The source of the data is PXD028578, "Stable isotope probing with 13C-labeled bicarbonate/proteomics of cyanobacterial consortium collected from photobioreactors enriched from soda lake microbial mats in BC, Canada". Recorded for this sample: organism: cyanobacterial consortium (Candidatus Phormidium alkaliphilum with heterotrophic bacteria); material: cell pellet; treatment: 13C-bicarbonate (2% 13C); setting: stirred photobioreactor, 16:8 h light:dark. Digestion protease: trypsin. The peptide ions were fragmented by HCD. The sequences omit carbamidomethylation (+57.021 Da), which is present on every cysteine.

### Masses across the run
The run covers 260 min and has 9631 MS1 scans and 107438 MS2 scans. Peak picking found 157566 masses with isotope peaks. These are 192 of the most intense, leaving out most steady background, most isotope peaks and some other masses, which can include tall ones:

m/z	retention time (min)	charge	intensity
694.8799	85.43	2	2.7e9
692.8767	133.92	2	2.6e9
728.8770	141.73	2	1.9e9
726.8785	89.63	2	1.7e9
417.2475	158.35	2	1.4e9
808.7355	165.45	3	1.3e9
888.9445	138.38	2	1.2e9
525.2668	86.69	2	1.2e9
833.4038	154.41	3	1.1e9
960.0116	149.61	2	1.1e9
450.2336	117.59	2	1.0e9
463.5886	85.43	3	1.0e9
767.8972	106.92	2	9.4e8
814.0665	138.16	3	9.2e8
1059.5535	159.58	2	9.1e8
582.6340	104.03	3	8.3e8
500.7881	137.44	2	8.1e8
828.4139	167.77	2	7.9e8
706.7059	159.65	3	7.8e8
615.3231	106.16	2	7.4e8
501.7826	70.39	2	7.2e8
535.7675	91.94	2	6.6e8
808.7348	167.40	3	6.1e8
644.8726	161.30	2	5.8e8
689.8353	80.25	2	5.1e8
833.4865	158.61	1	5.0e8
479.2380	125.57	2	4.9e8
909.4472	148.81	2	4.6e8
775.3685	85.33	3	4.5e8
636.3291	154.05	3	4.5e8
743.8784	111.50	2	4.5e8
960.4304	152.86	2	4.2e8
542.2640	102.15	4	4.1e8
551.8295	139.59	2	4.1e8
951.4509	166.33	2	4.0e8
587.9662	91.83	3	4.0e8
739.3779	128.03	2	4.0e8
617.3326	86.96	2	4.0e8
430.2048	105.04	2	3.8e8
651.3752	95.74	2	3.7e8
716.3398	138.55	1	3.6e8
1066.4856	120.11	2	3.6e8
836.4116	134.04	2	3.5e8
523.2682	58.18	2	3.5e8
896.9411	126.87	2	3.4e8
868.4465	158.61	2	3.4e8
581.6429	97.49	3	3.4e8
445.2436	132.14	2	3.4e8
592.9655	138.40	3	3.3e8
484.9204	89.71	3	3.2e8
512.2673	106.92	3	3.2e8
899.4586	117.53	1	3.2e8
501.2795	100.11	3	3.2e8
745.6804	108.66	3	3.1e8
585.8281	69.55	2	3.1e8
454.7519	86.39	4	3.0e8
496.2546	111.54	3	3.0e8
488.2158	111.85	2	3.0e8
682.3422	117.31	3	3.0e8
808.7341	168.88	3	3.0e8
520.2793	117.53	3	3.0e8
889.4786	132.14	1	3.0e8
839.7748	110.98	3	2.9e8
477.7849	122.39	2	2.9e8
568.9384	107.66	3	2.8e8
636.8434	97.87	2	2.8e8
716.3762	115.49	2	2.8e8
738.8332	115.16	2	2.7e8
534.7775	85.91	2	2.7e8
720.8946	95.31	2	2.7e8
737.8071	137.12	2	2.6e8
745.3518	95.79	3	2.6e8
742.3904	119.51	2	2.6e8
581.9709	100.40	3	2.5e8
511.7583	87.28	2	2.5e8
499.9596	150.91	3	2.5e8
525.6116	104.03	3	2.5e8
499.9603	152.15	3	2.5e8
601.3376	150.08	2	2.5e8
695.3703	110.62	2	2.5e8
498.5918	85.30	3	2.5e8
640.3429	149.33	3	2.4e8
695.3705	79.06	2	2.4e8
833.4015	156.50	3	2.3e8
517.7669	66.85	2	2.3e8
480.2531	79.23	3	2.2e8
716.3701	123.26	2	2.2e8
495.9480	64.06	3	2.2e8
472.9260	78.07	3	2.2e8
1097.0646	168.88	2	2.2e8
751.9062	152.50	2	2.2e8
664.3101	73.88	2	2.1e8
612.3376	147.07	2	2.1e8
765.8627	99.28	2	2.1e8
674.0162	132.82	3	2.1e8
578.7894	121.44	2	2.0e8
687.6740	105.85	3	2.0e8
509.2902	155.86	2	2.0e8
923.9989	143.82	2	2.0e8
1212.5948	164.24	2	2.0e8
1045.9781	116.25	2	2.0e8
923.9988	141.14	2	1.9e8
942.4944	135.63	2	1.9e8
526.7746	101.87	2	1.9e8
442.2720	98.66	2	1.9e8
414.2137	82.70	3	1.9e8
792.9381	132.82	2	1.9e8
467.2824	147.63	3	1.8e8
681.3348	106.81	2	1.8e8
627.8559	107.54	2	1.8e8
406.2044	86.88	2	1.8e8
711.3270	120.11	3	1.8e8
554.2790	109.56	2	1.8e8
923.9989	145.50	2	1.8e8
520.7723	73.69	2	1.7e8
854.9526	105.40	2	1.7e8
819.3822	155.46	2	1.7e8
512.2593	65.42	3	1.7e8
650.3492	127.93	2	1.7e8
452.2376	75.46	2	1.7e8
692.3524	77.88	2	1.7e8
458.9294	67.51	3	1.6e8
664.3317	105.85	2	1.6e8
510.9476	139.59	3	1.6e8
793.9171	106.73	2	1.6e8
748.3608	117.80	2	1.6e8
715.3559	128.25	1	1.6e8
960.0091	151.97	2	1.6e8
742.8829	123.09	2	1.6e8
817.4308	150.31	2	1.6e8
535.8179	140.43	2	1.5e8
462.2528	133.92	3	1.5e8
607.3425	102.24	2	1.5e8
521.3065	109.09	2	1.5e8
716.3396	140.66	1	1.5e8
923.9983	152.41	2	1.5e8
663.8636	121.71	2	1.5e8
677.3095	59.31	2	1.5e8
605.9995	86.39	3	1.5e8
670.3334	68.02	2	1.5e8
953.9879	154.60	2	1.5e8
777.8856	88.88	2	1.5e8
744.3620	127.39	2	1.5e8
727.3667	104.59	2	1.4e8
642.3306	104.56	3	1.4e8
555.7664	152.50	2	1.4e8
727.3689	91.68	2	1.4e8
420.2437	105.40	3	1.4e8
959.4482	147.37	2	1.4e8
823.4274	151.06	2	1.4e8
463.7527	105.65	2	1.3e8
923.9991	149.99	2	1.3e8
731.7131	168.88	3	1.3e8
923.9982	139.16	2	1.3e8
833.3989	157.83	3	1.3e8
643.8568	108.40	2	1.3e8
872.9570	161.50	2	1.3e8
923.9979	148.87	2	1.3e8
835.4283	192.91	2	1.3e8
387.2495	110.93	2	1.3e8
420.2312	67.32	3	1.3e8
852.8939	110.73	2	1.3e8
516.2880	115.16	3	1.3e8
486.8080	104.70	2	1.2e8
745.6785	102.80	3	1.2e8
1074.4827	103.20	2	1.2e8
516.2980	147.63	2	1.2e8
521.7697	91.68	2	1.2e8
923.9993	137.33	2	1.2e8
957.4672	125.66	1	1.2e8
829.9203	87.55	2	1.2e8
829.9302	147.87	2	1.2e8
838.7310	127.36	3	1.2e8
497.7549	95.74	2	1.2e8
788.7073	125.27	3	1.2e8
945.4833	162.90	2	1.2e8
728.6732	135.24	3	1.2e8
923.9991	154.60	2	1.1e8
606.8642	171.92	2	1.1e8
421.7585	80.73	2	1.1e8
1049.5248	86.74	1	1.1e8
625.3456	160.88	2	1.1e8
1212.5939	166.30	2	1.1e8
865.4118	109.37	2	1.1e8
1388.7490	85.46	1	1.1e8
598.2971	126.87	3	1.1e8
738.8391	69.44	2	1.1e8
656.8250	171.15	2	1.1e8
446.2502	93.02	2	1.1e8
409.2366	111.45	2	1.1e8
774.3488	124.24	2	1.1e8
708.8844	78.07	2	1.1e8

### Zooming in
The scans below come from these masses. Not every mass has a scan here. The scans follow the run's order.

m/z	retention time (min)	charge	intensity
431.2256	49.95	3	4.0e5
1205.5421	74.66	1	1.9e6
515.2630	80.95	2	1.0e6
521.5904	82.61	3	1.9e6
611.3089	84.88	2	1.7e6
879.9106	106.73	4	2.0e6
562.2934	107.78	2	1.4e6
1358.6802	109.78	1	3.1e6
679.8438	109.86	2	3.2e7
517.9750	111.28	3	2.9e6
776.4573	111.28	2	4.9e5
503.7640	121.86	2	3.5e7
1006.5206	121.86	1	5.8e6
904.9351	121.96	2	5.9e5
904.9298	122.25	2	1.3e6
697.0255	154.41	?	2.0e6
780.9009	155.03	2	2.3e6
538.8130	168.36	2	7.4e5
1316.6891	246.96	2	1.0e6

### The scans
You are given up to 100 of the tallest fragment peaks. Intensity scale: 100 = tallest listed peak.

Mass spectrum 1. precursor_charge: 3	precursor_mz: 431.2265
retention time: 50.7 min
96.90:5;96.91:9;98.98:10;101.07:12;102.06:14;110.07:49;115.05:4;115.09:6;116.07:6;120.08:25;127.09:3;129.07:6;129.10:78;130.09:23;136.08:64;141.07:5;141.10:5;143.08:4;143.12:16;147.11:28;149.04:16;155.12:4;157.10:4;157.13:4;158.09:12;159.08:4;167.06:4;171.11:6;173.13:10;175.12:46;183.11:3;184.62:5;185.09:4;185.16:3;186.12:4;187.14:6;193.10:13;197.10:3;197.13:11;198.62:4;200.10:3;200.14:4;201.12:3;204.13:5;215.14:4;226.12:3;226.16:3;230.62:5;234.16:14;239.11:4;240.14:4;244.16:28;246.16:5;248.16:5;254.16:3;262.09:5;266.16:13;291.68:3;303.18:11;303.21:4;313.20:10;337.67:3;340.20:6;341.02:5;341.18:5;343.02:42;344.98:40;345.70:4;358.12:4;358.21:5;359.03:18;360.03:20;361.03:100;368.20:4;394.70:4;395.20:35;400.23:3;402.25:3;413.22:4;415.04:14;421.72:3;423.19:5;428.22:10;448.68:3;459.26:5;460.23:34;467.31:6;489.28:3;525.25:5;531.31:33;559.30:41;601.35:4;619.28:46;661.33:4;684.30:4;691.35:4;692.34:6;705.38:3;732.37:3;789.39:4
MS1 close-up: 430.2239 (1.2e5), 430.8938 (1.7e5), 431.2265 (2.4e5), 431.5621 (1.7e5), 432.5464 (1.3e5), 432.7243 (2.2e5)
Identified fragments: 147.11 [y1 +K], 244.16 [y2 +P], 358.21 [y3 +N], 459.26 [y4 +T], 619.28 [y5 +C], 732.37 [y6 +I], 313.20 [b3 +GRV], 460.23 [b4 +M[Oxidation]], 230.62 [b4^2+], 559.30 [b5 +V], 129.10 [y1-H2O], 130.09 [y1-NH3], 226.16 [y2-H2O], 340.20 [y3-H2O], 341.18 [y3-NH3], 197.10 [b2-NH3], 531.31 [a5]
Plausible peptides:
1. GRVM[Oxidation]VICTNPK selected as M+1, 0.99

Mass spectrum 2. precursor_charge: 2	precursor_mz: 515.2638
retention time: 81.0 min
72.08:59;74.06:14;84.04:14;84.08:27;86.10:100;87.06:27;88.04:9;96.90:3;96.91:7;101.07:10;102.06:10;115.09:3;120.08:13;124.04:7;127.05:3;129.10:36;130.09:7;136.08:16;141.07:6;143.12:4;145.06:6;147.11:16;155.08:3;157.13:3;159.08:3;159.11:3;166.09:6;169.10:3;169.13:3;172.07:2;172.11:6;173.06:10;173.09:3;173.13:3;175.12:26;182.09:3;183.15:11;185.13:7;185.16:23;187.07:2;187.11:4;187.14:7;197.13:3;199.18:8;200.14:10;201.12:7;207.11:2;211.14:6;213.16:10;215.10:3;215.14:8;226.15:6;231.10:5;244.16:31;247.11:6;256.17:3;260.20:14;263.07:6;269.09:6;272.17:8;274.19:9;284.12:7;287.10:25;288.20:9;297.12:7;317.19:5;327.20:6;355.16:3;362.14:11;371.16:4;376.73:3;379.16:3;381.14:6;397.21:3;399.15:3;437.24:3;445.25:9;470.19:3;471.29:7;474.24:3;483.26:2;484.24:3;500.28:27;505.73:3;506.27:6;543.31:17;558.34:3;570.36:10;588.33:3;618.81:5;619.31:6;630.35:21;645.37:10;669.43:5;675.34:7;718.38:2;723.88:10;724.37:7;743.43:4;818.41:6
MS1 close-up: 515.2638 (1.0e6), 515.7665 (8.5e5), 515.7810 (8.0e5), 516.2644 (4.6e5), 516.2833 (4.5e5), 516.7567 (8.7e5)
Identified fragments: 147.11 [y1 +K], 260.20 [y2 +I], 543.31 [y5 +PAD], 630.35 [y6 +S], 743.43 [y7 +I], 173.06 [b2 +DG], 287.10 [b3 +N], 129.10 [y1-H2O], 130.09 [y1-NH3], 269.09 [b3-H2O], 470.19 [b5-NH3], 88.04 [a1], 145.06 [a2], 284.12 [PAD internal], 371.16 [SPAD internal], 84.08 [imm K-NH3], 86.10 [imm L/I], 87.06 [imm N]
Plausible peptides:
1. DGNISPADIK, 0.99
Probably mixed in: VDM[Oxidation]VVGAVPK, 2+, precursor 515.78. Ions: 215.10 [b2], 244.16 [y2], 362.14 [b3], 471.29 [y5], 570.36 [y6], 669.43 [y7]

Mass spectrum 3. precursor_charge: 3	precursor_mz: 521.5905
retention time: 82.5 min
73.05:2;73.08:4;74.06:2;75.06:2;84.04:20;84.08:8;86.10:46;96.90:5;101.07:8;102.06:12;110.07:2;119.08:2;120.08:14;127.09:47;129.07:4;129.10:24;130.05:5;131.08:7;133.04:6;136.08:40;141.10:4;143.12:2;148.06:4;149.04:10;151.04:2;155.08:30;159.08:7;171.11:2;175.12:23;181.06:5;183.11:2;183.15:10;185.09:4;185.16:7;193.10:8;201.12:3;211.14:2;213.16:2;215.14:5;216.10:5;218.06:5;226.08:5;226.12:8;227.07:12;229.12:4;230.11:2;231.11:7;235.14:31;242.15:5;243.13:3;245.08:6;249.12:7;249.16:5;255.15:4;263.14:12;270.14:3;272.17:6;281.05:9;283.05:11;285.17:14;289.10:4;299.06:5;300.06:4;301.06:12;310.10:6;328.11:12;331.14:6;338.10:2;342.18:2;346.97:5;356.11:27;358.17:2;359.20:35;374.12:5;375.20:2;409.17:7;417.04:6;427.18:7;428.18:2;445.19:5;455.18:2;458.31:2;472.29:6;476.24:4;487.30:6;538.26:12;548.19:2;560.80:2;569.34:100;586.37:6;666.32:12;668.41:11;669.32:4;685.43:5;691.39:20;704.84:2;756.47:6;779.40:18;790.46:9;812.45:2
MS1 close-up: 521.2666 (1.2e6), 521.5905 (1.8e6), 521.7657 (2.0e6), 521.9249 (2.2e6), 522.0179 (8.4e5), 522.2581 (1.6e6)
Identified fragments: 175.12 [y1 +R], 359.20 [y3 +PS], 487.30 [y4 +K], 691.39 [y6 +GF], 790.46 [y7 +V], 560.80 [y10^2+ +CGL], 669.32 [y12^2+ +GC], 704.84 [y13^2+ +A], 155.08 [b2 +GP], 226.12 [b3 +A], 342.18 [y3-NH3], 235.14 [y4-H2O^2+], 127.09 [a2], 289.10 [AGC internal], 331.14 [CGL internal], 84.08 [imm K-NH3], 86.10 [imm L/I], 120.08 [imm F], 133.04 [imm C(cam)]
Plausible peptides:
1. GPAGCCGLVGFKPSR, 0.99

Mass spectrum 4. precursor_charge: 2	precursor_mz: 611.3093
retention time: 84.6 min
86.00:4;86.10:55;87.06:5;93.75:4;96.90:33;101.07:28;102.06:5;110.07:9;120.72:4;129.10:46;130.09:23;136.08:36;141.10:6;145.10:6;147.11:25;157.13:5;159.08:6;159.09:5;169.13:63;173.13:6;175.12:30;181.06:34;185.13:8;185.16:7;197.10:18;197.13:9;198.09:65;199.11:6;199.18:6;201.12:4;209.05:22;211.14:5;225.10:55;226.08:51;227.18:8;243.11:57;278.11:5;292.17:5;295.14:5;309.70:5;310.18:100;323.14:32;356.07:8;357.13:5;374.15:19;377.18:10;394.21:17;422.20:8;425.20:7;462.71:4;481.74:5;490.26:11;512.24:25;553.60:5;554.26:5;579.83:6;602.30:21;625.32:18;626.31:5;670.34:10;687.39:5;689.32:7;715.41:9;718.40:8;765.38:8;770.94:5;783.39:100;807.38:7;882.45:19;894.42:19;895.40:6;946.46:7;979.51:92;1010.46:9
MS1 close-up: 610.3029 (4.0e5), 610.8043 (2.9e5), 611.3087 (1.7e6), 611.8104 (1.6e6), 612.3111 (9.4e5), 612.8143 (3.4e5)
Identified fragments: 147.11 [y1 +K], 310.18 [y2 +Y], 425.20 [y3 +D], 512.24 [y4 +S], 625.32 [y5 +I], 783.39 [y7 +GT], 882.45 [y8 +V], 979.51 [y9 +P], 490.26 [y9^2+], 243.11 [b2 +QN], 129.10 [y1-H2O], 130.09 [y1-NH3], 292.17 [y2-H2O], 765.38 [y7-H2O], 481.74 [y9-NH3^2+], 225.10 [b2-H2O], 226.08 [b2-NH3], 323.14 [b3-NH3], 422.20 [b4-NH3], 101.07 [a1], 602.30 [prec-H2O^2+], 159.08 [GT internal], 169.13 [PV-CO internal], 173.13 [IS-CO internal], 197.13 [PV internal], 201.12 [IS internal], 86.10 [imm L/I], 87.06 [imm N], 136.08 [imm Y]
Plausible peptides:
1. QNPVGTISDYK, 0.99

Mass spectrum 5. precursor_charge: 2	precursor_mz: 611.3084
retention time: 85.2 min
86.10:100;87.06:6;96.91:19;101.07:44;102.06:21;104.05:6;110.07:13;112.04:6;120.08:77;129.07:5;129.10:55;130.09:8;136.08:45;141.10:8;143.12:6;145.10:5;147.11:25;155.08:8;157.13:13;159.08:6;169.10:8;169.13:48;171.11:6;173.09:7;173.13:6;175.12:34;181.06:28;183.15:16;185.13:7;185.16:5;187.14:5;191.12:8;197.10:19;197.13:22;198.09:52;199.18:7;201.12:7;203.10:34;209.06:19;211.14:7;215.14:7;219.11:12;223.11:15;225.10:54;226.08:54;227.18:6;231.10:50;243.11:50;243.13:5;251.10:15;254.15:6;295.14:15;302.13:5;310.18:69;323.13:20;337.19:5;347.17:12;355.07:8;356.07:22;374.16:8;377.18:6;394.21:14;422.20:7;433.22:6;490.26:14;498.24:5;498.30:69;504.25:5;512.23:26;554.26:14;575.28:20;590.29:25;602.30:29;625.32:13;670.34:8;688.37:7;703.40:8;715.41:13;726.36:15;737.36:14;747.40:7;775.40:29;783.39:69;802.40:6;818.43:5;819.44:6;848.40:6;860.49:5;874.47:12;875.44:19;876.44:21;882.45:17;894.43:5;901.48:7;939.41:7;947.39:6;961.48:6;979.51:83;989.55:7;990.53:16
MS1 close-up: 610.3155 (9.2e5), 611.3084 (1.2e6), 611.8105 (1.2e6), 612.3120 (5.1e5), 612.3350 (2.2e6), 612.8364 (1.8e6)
Same precursor as scan 4. Recurring here: that scan's y1, y2, y4, y5, y7, y8, y9 and y9^2+.
Identified fragments: 147.11 [y1 +K], 310.18 [y2 +Y], 512.23 [y4 +SD], 625.32 [y5 +I], 783.39 [y7 +GT], 882.45 [y8 +V], 979.51 [y9 +P], 490.26 [y9^2+], 243.11 [b2 +QN], 129.10 [y1-H2O], 130.09 [y1-NH3], 433.22 [y8-NH3^2+], 225.10 [b2-H2O], 226.08 [b2-NH3], 323.13 [b3-NH3], 422.20 [b4-NH3], 894.43 [b9-H2O], 101.07 [a1], 602.30 [prec-H2O^2+], 254.15 [PVG internal], 86.10 [imm L/I], 87.06 [imm N], 136.08 [imm Y]
Plausible peptides:
1. QNPVGTISDYK, 0.99

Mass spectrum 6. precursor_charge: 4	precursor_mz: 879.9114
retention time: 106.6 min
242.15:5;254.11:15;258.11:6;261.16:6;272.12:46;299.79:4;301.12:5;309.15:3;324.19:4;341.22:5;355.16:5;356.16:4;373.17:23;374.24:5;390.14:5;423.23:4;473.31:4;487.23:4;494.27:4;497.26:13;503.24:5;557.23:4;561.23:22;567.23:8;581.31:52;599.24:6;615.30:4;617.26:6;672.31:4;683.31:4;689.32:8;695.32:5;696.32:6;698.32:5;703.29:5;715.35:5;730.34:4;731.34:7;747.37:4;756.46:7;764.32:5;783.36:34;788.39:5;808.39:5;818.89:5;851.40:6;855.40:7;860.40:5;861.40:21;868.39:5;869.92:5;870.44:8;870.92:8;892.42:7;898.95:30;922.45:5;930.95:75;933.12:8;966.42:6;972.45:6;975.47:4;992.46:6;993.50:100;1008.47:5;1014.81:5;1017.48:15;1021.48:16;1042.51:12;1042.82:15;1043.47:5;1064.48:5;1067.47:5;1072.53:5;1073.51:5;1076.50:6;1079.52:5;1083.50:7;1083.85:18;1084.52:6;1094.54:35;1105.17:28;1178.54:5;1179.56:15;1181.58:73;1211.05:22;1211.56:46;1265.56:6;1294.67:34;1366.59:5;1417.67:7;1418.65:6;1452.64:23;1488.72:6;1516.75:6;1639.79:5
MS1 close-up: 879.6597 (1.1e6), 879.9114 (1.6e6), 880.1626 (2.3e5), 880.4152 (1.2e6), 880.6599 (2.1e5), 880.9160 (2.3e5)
Identified fragments: 423.23 [y3 +FTR], 494.27 [y4 +A], 581.31 [y5 +S], 696.32 [y6 +D], 783.36 [y7 +S], 993.50 [y9 +PI], 497.26 [y9^2+], 1094.54 [y10 +T], 1181.58 [y11 +S], 933.12 [y25^3+], 1042.82 [y28^3+ +SNQ], 1076.50 [y29^3+ +T], 868.39 [b16^2+], 730.34 [b20^3+], 1008.47 [b28^3+], 818.89 [y15-NH3^2+], 930.95 [y17-H2O^2+], 1211.05 [y22-H2O^2+], 1211.56 [y22-NH3^2+], 272.12 [b3-H2O], 373.17 [b4-H2O], 703.29 [b7-NH3], 301.12 [QGD internal], 561.23 [PYQGD internal]
Plausible peptides:
1. TTSTSNQMVKPYQGDPQMGHFSTPISDSAFTR, 0.40

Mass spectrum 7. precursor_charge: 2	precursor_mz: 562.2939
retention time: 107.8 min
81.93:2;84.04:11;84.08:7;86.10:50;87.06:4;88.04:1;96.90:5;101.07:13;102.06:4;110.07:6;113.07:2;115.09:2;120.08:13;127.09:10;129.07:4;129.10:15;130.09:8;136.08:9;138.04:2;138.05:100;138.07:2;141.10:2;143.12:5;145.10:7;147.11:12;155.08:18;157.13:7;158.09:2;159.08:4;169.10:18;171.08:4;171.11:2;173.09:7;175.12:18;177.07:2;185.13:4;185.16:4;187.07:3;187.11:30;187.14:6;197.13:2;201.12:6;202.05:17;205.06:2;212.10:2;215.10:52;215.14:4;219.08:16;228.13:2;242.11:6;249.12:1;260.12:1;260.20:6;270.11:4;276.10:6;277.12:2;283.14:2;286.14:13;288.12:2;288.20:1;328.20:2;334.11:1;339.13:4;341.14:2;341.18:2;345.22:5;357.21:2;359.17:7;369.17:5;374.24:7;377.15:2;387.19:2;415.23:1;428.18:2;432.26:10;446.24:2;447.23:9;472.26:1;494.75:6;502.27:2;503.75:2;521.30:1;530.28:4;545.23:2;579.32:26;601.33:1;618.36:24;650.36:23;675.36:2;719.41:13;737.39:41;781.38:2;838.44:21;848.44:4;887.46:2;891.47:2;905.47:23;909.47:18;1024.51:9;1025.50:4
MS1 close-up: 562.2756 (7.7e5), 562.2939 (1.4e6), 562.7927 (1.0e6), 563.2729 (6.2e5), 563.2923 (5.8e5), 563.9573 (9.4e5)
Identified fragments: 175.12 [y1 +R], 288.20 [y2 +I], 345.22 [y3 +G], 432.26 [y4 +S], 579.32 [y5 +F], 650.36 [y6 +A], 737.39 [y7 +S], 838.44 [y8 +T], 909.47 [y9 +A], 1024.51 [y10 +D], 215.10 [b2 +VD], 286.14 [b3 +A], 387.19 [b4 +T], 158.09 [y1-NH3], 328.20 [y3-NH3], 415.23 [y4-NH3], 891.47 [y9-H2O], 446.24 [y9-H2O^2+], 503.75 [y10-H2O^2+], 369.17 [b4-H2O], 187.11 [a2], 143.12 [GI-CO internal], 145.10 [AT-CO internal], 155.08 [AT-H2O internal], 159.08 [SA internal], 171.11 [GI internal], 173.09 [AT internal], 187.07 [DA internal], 242.11 [ATS-H2O internal], 260.12 [ATS internal], 270.11 [DAT-H2O internal], 288.12 [DAT internal], 86.10 [imm L/I], 88.04 [imm D], 120.08 [imm F]
Plausible peptides:
1. VDATSAFSGIR, 0.90
Probably mixed in: AM[Oxidation]GETPFNLK, 2+, precursor 562.28. Ions: 147.11 [y1], 219.08 [b2], 260.20 [y2], 276.10 [b3], 374.24 [y3], 618.36 [y5], 719.41 [y6], 905.47 [y8]

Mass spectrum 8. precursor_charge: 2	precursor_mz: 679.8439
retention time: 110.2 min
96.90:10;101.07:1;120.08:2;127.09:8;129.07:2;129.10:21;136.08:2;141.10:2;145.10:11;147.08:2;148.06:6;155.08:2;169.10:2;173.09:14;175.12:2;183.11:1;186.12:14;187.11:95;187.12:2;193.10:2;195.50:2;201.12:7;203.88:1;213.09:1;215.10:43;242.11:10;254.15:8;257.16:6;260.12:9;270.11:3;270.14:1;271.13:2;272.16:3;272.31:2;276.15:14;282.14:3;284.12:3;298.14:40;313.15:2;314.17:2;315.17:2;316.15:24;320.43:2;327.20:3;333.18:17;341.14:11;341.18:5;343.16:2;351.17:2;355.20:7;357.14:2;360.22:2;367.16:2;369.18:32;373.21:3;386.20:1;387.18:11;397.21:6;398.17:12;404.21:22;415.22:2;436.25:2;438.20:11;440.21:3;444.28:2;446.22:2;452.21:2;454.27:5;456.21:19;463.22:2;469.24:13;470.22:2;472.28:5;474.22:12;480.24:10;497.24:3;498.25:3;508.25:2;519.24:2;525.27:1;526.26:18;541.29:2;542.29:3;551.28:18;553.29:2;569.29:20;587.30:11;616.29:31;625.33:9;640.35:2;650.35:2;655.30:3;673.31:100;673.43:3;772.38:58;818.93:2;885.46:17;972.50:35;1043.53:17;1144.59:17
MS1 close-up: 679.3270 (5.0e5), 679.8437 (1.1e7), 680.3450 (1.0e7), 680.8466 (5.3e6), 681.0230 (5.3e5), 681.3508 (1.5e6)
Identified fragments: 148.06 [y1 +E], 276.15 [y2 +K], 333.18 [y3 +G], 404.21 [y4 +A], 519.24 [y5 +D], 616.29 [y6 +P], 673.31 [y7 +G], 772.38 [y8 +V], 885.46 [y9 +L], 972.50 [y10 +S], 1043.53 [y11 +A], 1144.59 [y12 +T], 215.10 [b2 +DV], 316.15 [b3 +T], 387.18 [b4 +A], 474.22 [b5 +S], 587.30 [b6 +L], 315.17 [y3-H2O], 386.20 [y4-H2O], 655.30 [y7-H2O], 298.14 [b3-H2O], 369.18 [b4-H2O], 456.21 [b5-H2O], 569.29 [b6-H2O], 187.11 [a2], 446.22 [a5], 101.07 [AG-CO internal], 127.09 [GP-CO internal], 129.07 [AG internal], 145.10 [TA-CO internal], 155.08 [GP internal], 173.09 [TA internal], 183.11 [VT-H2O internal], 186.12 [GK internal], 201.12 [VT internal], 213.09 [PD internal], 242.11 [TAS-H2O internal], 254.15 [VGP internal], 257.16 [AGK internal], 260.12 [TAS internal], 270.11 [GPD internal], 272.16 [VTA internal], 284.12 [PDA internal], 341.14 [GPDA internal], 373.21 [TASL internal], 469.24 [PDAGK internal], 187.12 [GK internal isotope]
Plausible peptides:
1. DVTASLVGPDAGKE, 0.99

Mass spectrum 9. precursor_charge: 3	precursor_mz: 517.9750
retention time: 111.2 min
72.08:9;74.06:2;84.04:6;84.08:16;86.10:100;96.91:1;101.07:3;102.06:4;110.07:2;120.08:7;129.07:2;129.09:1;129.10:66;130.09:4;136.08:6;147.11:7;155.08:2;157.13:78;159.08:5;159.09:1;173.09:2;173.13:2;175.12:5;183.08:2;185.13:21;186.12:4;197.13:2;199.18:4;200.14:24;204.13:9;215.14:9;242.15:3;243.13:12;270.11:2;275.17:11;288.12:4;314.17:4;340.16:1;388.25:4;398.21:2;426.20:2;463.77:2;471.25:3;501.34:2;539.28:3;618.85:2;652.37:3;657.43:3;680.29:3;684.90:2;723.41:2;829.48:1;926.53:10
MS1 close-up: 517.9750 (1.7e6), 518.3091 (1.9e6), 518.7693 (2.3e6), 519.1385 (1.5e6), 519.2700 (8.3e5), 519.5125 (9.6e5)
Identified fragments: 147.11 [y1 +K], 74.06 [y1^2+], 204.13 [y2 +G], 275.17 [y3 +A], 388.25 [y4 +I], 501.34 [y5 +L], 657.43 [y7 +GV], 829.48 [y9 +GD], 926.53 [y10 +P], 463.77 [y10^2+], 185.13 [b2 +AI], 129.10 [y1-H2O], 130.09 [y1-NH3], 186.12 [y4-NH3^2+], 618.85 [y13-H2O^2+], 157.13 [a2], 101.07 [AG-CO internal], 129.07 [AG internal], 155.08 [PG internal], 200.14 [AK internal], 215.14 [LE-CO internal], 242.15 [IAG internal], 243.13 [LE internal], 270.11 [PGD internal], 314.17 [LEA internal], 398.21 [KPGD internal], 426.20 [PGDGV internal], 539.28 [PGDGVL internal], 72.08 [imm V], 84.04 [imm E-H2O], 84.08 [imm K-NH3], 86.10 [imm L/I], 102.06 [imm E]
Plausible peptides:
1. AILEAKPGDGVLIAGK, 0.99

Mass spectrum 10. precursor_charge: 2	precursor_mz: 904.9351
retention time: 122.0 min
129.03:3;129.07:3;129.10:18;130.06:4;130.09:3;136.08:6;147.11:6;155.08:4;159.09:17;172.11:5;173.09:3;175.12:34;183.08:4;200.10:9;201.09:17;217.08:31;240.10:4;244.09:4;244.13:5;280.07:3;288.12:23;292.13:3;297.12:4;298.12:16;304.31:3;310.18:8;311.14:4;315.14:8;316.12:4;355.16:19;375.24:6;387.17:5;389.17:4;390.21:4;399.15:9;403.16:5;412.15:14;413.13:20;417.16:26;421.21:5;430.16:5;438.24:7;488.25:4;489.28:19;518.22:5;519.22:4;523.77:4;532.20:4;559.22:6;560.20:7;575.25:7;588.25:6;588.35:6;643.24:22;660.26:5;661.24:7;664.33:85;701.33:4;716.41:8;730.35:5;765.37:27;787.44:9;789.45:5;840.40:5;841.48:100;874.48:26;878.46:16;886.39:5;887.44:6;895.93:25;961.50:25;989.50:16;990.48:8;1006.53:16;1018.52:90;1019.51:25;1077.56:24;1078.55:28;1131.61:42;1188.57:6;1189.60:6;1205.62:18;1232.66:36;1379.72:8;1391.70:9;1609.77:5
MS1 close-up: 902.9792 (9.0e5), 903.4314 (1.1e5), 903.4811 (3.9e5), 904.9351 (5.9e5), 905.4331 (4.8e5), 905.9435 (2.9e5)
Identified fragments: 147.11 [y1 +K], 310.18 [y2 +Y], 438.24 [y3 +Q], 664.33 [y5 +PE], 765.37 [y6 +T], 878.46 [y7 +L], 1006.53 [y8 +Q], 1077.56 [y9 +A], 1205.62 [y10 +Q], 1391.70 [y11 +W], 217.08 [b2 +TD], 288.12 [b3 +A], 417.16 [b4 +E], 129.10 [y1-H2O], 130.09 [y1-NH3], 421.21 [y3-NH3], 989.50 [y8-NH3], 399.15 [b4-H2O], 389.17 [a4], 316.12 [DAE internal], 355.16 [PEQ internal], 387.17 [AEW internal], 518.22 [PEQY internal], 136.08 [imm Y], 159.09 [imm W]
Plausible peptides:
1. TDAEWQAQLTPEQYK selected as M+1, 0.99

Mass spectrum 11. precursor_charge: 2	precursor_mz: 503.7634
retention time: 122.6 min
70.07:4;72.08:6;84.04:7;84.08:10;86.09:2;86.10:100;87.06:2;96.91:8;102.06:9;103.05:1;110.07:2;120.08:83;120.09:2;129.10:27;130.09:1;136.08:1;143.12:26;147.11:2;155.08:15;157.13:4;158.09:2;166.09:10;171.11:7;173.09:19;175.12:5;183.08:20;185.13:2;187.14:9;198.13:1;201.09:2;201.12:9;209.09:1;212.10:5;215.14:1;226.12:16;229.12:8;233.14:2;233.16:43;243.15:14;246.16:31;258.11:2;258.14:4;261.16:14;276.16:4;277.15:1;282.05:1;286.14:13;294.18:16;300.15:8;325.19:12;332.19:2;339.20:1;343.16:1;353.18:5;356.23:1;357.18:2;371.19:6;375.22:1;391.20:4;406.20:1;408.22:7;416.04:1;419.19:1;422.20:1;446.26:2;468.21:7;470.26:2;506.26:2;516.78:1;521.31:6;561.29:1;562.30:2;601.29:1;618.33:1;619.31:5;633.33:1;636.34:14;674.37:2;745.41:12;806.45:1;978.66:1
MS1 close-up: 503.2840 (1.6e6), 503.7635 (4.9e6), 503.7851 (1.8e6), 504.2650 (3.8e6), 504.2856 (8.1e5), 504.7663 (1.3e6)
Identified fragments: 166.09 [y1 +F], 294.18 [y2 +K], 408.22 [y3 +N], 521.31 [y4 +L], 261.16 [y4^2+], 636.34 [y5 +D], 806.45 [y7 +GL], 201.09 [b2 +EA], 258.11 [b3 +G], 371.19 [b4 +L], 277.15 [y2-NH3], 391.20 [y3-NH3], 618.33 [y5-H2O], 619.31 [y5-NH3], 183.08 [b2-H2O], 353.18 [b4-H2O], 468.21 [b5-H2O], 102.06 [a1], 173.09 [a2], 143.12 [GL-CO internal], 171.11 [GL internal], 201.12 [LD-CO internal], 229.12 [LD internal], 243.15 [NK internal], 286.14 [GLD internal], 356.23 [LNK internal], 357.18 [AGLD internal], 84.04 [imm E-H2O], 84.08 [imm K-NH3], 86.10 [imm L/I], 87.06 [imm N], 120.08 [imm F]
Plausible peptides:
1. EAGLDLNKF, 0.99
Probably mixed in: FLAIDAVEK, 2+, precursor 503.28. Ions: 147.11 [y1], 276.16 [y2], 332.19 [b3], 375.22 [y3], 446.26 [y4], 561.29 [y5], 674.37 [y6], 745.41 [y7]

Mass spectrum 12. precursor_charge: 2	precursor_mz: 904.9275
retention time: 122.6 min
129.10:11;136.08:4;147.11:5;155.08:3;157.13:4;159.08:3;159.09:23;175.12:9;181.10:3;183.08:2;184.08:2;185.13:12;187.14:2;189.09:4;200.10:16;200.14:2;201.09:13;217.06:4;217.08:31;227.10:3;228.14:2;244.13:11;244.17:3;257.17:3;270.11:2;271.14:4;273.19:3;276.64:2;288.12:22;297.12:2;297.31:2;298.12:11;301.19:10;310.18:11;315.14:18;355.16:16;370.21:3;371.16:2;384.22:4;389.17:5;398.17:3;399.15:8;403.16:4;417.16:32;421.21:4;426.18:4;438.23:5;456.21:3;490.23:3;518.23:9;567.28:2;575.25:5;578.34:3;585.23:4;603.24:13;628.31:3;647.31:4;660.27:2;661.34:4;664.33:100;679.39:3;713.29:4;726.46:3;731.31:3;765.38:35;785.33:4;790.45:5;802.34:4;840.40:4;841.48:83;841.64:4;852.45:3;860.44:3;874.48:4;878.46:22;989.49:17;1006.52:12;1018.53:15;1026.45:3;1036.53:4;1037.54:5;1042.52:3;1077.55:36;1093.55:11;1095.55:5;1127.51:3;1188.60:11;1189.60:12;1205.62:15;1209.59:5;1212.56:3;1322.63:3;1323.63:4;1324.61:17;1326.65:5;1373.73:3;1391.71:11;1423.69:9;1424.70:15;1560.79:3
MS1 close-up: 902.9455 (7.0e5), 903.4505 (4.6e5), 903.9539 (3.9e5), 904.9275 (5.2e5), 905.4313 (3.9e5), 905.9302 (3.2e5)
Identified fragments: 147.11 [y1 +K], 310.18 [y2 +Y], 438.23 [y3 +Q], 567.28 [y4 +E], 664.33 [y5 +P], 765.38 [y6 +T], 878.46 [y7 +L], 1006.52 [y8 +Q], 1077.55 [y9 +A], 1205.62 [y10 +Q], 217.08 [b2 +TD], 288.12 [b3 +A], 417.16 [b4 +E], 603.24 [b5 +W], 731.31 [b6 +Q], 802.34 [b7 +A], 129.10 [y1-H2O], 421.21 [y3-NH3], 647.31 [y5-NH3], 989.49 [y8-NH3], 1188.60 [y10-NH3], 270.11 [b3-H2O], 399.15 [b4-H2O], 585.23 [b5-H2O], 713.29 [b6-H2O], 1026.45 [b9-NH3], 189.09 [a2], 389.17 [a4], 575.25 [a5], 183.08 [AE-H2O internal], 200.10 [QA internal], 201.09 [AE internal], 227.10 [PE internal], 315.14 [WQ internal], 355.16 [PEQ internal], 136.08 [imm Y], 159.09 [imm W], 1189.60 [y10-NH3 isotope]
Plausible peptides:
1. TDAEWQAQLTPEQYK selected as M+1, 0.99

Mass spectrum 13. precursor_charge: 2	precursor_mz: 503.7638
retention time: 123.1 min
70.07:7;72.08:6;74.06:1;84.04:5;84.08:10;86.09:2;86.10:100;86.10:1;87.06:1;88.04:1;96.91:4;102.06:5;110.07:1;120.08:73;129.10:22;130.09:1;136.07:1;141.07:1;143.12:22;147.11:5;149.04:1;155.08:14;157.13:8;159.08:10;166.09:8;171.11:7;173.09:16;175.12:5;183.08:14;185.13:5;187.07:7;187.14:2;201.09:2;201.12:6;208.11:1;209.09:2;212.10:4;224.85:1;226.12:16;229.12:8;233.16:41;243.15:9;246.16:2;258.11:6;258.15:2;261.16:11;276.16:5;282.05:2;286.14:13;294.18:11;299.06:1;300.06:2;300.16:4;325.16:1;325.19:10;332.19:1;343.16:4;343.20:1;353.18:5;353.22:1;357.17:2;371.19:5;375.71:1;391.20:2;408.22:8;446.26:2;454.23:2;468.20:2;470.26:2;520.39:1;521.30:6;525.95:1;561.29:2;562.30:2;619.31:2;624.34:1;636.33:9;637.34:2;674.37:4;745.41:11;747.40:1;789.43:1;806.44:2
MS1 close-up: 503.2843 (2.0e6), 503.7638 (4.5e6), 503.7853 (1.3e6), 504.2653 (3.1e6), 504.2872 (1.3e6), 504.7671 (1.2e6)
The same precursor as scan 11. Recurring here: that scan's b4, y1, y2, y3, y4, y4^2+, y5 and y7.
Identified fragments: 166.09 [y1 +F], 294.18 [y2 +K], 408.22 [y3 +N], 521.30 [y4 +L], 261.16 [y4^2+], 636.33 [y5 +D], 806.44 [y7 +GL], 201.09 [b2 +EA], 258.11 [b3 +G], 371.19 [b4 +L], 391.20 [y3-NH3], 619.31 [y5-NH3], 183.08 [b2-H2O], 353.18 [b4-H2O], 468.20 [b5-H2O], 102.06 [a1], 173.09 [a2], 343.20 [a4], 143.12 [GL-CO internal], 171.11 [GL internal], 201.12 [LD-CO internal], 229.12 [LD internal], 243.15 [NK internal], 286.14 [GLD internal], 343.16 [DLN internal], 357.17 [AGLD internal], 84.04 [imm E-H2O], 84.08 [imm K-NH3], 86.10 [imm L/I], 87.06 [imm N], 88.04 [imm D], 120.08 [imm F]
Plausible peptides:
1. EAGLDLNKF, 0.99
Probably mixed in: FLAIDAVEK, 2+, precursor 503.28. Ions: 147.11 [y1], 276.16 [y2], 332.19 [b3], 446.26 [y4], 561.29 [y5], 674.37 [y6], 745.41 [y7]

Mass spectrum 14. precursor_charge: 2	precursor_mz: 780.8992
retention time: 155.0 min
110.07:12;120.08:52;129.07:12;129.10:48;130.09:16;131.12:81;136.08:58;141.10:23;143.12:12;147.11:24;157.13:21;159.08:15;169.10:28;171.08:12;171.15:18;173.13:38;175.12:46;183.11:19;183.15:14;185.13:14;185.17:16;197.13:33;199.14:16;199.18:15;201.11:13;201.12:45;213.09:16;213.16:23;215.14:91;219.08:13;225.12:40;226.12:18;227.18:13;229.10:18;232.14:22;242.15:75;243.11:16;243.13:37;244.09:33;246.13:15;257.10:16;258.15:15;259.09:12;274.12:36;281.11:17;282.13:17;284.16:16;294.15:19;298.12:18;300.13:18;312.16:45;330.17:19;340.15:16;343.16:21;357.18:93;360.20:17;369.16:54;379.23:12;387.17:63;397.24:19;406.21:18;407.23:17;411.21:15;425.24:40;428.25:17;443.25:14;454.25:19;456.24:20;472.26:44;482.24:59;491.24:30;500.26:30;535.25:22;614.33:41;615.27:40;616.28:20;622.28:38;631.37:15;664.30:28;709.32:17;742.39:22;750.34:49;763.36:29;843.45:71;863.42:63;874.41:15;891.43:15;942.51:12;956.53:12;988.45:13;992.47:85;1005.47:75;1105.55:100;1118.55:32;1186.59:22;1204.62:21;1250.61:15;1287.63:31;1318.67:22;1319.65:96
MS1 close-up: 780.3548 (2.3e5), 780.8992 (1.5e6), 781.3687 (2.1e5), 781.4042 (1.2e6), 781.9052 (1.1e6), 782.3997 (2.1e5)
Identified fragments: 175.12 [y1 +R], 232.14 [y2 +G], 360.20 [y3 +Q], 491.24 [y4 +M], 622.28 [y5 +M], 750.34 [y6 +Q], 863.42 [y7 +L], 992.47 [y8 +E], 1105.55 [y9 +L], 1204.62 [y10 +V], 1319.65 [y11 +D], 242.15 [b2 +LQ], 357.18 [b3 +D], 456.24 [b4 +V], 225.12 [b2-NH3], 340.15 [b3-NH3], 428.25 [a4], 343.16 [QDV internal]
Plausible peptides:
1. LQDVLELQMMQGR, 0.99

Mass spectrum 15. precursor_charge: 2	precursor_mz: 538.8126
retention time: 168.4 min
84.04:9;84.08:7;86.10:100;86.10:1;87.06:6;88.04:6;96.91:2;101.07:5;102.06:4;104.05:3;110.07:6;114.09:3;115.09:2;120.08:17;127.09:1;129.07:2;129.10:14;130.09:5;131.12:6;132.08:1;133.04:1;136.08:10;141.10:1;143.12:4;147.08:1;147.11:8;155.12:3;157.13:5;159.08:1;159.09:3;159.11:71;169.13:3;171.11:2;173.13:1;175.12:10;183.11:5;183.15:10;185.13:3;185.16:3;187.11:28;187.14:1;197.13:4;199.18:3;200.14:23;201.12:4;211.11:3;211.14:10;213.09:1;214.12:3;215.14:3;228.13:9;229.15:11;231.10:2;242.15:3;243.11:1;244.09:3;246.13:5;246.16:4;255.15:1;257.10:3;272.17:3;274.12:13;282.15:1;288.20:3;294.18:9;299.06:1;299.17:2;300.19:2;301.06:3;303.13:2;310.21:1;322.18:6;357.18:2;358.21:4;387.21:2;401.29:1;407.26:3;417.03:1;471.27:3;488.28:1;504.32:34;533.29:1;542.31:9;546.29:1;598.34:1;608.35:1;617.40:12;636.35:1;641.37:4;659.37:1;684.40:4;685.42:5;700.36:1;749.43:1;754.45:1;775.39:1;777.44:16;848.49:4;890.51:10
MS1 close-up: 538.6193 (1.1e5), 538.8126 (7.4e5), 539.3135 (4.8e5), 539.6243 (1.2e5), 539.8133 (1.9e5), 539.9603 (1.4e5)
Identified fragments: 147.11 [y1 +K], 294.18 [y2 +F], 407.26 [y3 +I], 504.32 [y4 +P], 617.40 [y5 +I], 777.44 [y6 +C], 890.51 [y7 +L], 187.11 [b2 +SV], 300.19 [b3 +L], 129.10 [y1-H2O], 130.09 [y1-NH3], 159.11 [a2], 183.15 [IP-CO internal], 211.14 [IP internal], 246.13 [LC-CO internal], 274.12 [LC internal], 358.21 [PIF internal], 387.21 [LCI internal], 84.08 [imm K-NH3], 86.10 [imm L/I], 120.08 [imm F], 133.04 [imm C(cam)]
Plausible peptides:
1. SVLCIPIFK, 0.99

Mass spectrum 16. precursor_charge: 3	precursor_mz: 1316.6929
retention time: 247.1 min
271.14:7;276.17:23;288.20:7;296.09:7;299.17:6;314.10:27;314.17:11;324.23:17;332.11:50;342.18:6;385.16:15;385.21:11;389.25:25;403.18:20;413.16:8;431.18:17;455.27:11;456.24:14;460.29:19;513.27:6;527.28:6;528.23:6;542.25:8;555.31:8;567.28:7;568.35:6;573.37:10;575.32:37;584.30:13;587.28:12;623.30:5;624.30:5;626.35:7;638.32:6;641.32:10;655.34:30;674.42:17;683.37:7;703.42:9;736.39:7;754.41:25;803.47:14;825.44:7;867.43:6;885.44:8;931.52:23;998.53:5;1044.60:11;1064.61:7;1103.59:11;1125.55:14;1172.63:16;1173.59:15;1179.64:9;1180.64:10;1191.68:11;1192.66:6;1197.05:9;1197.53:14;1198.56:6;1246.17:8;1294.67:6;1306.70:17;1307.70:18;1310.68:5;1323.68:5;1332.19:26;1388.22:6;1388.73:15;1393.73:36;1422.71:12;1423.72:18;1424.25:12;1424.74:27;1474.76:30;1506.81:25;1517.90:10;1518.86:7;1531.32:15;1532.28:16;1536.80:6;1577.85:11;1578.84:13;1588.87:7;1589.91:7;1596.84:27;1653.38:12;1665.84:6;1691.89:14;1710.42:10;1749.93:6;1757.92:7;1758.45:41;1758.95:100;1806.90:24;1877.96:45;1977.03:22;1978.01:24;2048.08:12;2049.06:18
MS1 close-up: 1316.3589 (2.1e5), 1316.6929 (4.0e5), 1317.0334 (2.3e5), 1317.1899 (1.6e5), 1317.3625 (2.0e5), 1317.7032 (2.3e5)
Identified fragments: 575.32 [y5], 703.42 [y6 +K], 1064.61 [y9 +YVV], 1179.64 [y10 +D], 1294.67 [y11 +D], 683.37 [y12^2+ +A], 1422.71 [y13 +G], 2049.06 [y19], 1388.22 [y26^2+], 1757.92 [y33^2+], 332.11 [b3 +ESD], 431.18 [b4 +V], 528.23 [b5 +P], 641.32 [b6 +I], 754.41 [b7 +I], 885.44 [b8 +M], 998.53 [b9 +L], 314.17 [y3-NH3], 314.10 [b3-H2O], 413.16 [b4-H2O], 623.30 [b6-H2O], 736.39 [b7-H2O], 867.43 [b8-H2O], 1536.80 [b15-H2O], 403.18 [a4], 324.23 [PII internal], 455.27 [PIIM internal], 568.35 [PIIML internal], 624.30 [b6-H2O isotope], 1180.64 [y10 isotope], 1388.73 [y26^2+ isotope], 1423.72 [y13 isotope]
Plausible peptides:
1. ESDVPIIMLTALGDVADRITGLELGADDYVVKPFSPK selected as M+3, 0.90

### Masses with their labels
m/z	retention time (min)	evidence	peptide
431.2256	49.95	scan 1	GRVM[Oxidation]VICTNPK selected as M+1
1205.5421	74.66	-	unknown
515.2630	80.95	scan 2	DGNISPADIK
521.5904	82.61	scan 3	GPAGCCGLVGFKPSR
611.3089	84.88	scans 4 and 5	QNPVGTISDYK
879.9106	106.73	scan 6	TTSTSNQMVKPYQGDPQMGHFSTPISDSAFTR (only a guess)
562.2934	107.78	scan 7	VDATSAFSGIR
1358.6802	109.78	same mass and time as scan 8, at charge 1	DVTASLVGPDAGKE
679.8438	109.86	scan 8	DVTASLVGPDAGKE
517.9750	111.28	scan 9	AILEAKPGDGVLIAGK
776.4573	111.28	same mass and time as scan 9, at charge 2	AILEAKPGDGVLIAGK
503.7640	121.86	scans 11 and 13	EAGLDLNKF
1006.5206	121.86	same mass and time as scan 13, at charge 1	EAGLDLNKF
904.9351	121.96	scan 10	TDAEWQAQLTPEQYK selected as M+1
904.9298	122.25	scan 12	TDAEWQAQLTPEQYK selected as M+1
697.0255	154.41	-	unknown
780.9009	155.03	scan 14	LQDVLELQMMQGR
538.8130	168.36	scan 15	SVLCIPIFK
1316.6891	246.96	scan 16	ESDVPIIMLTALGDVADRITGLELGADDYVVKPFSPK selected as M+3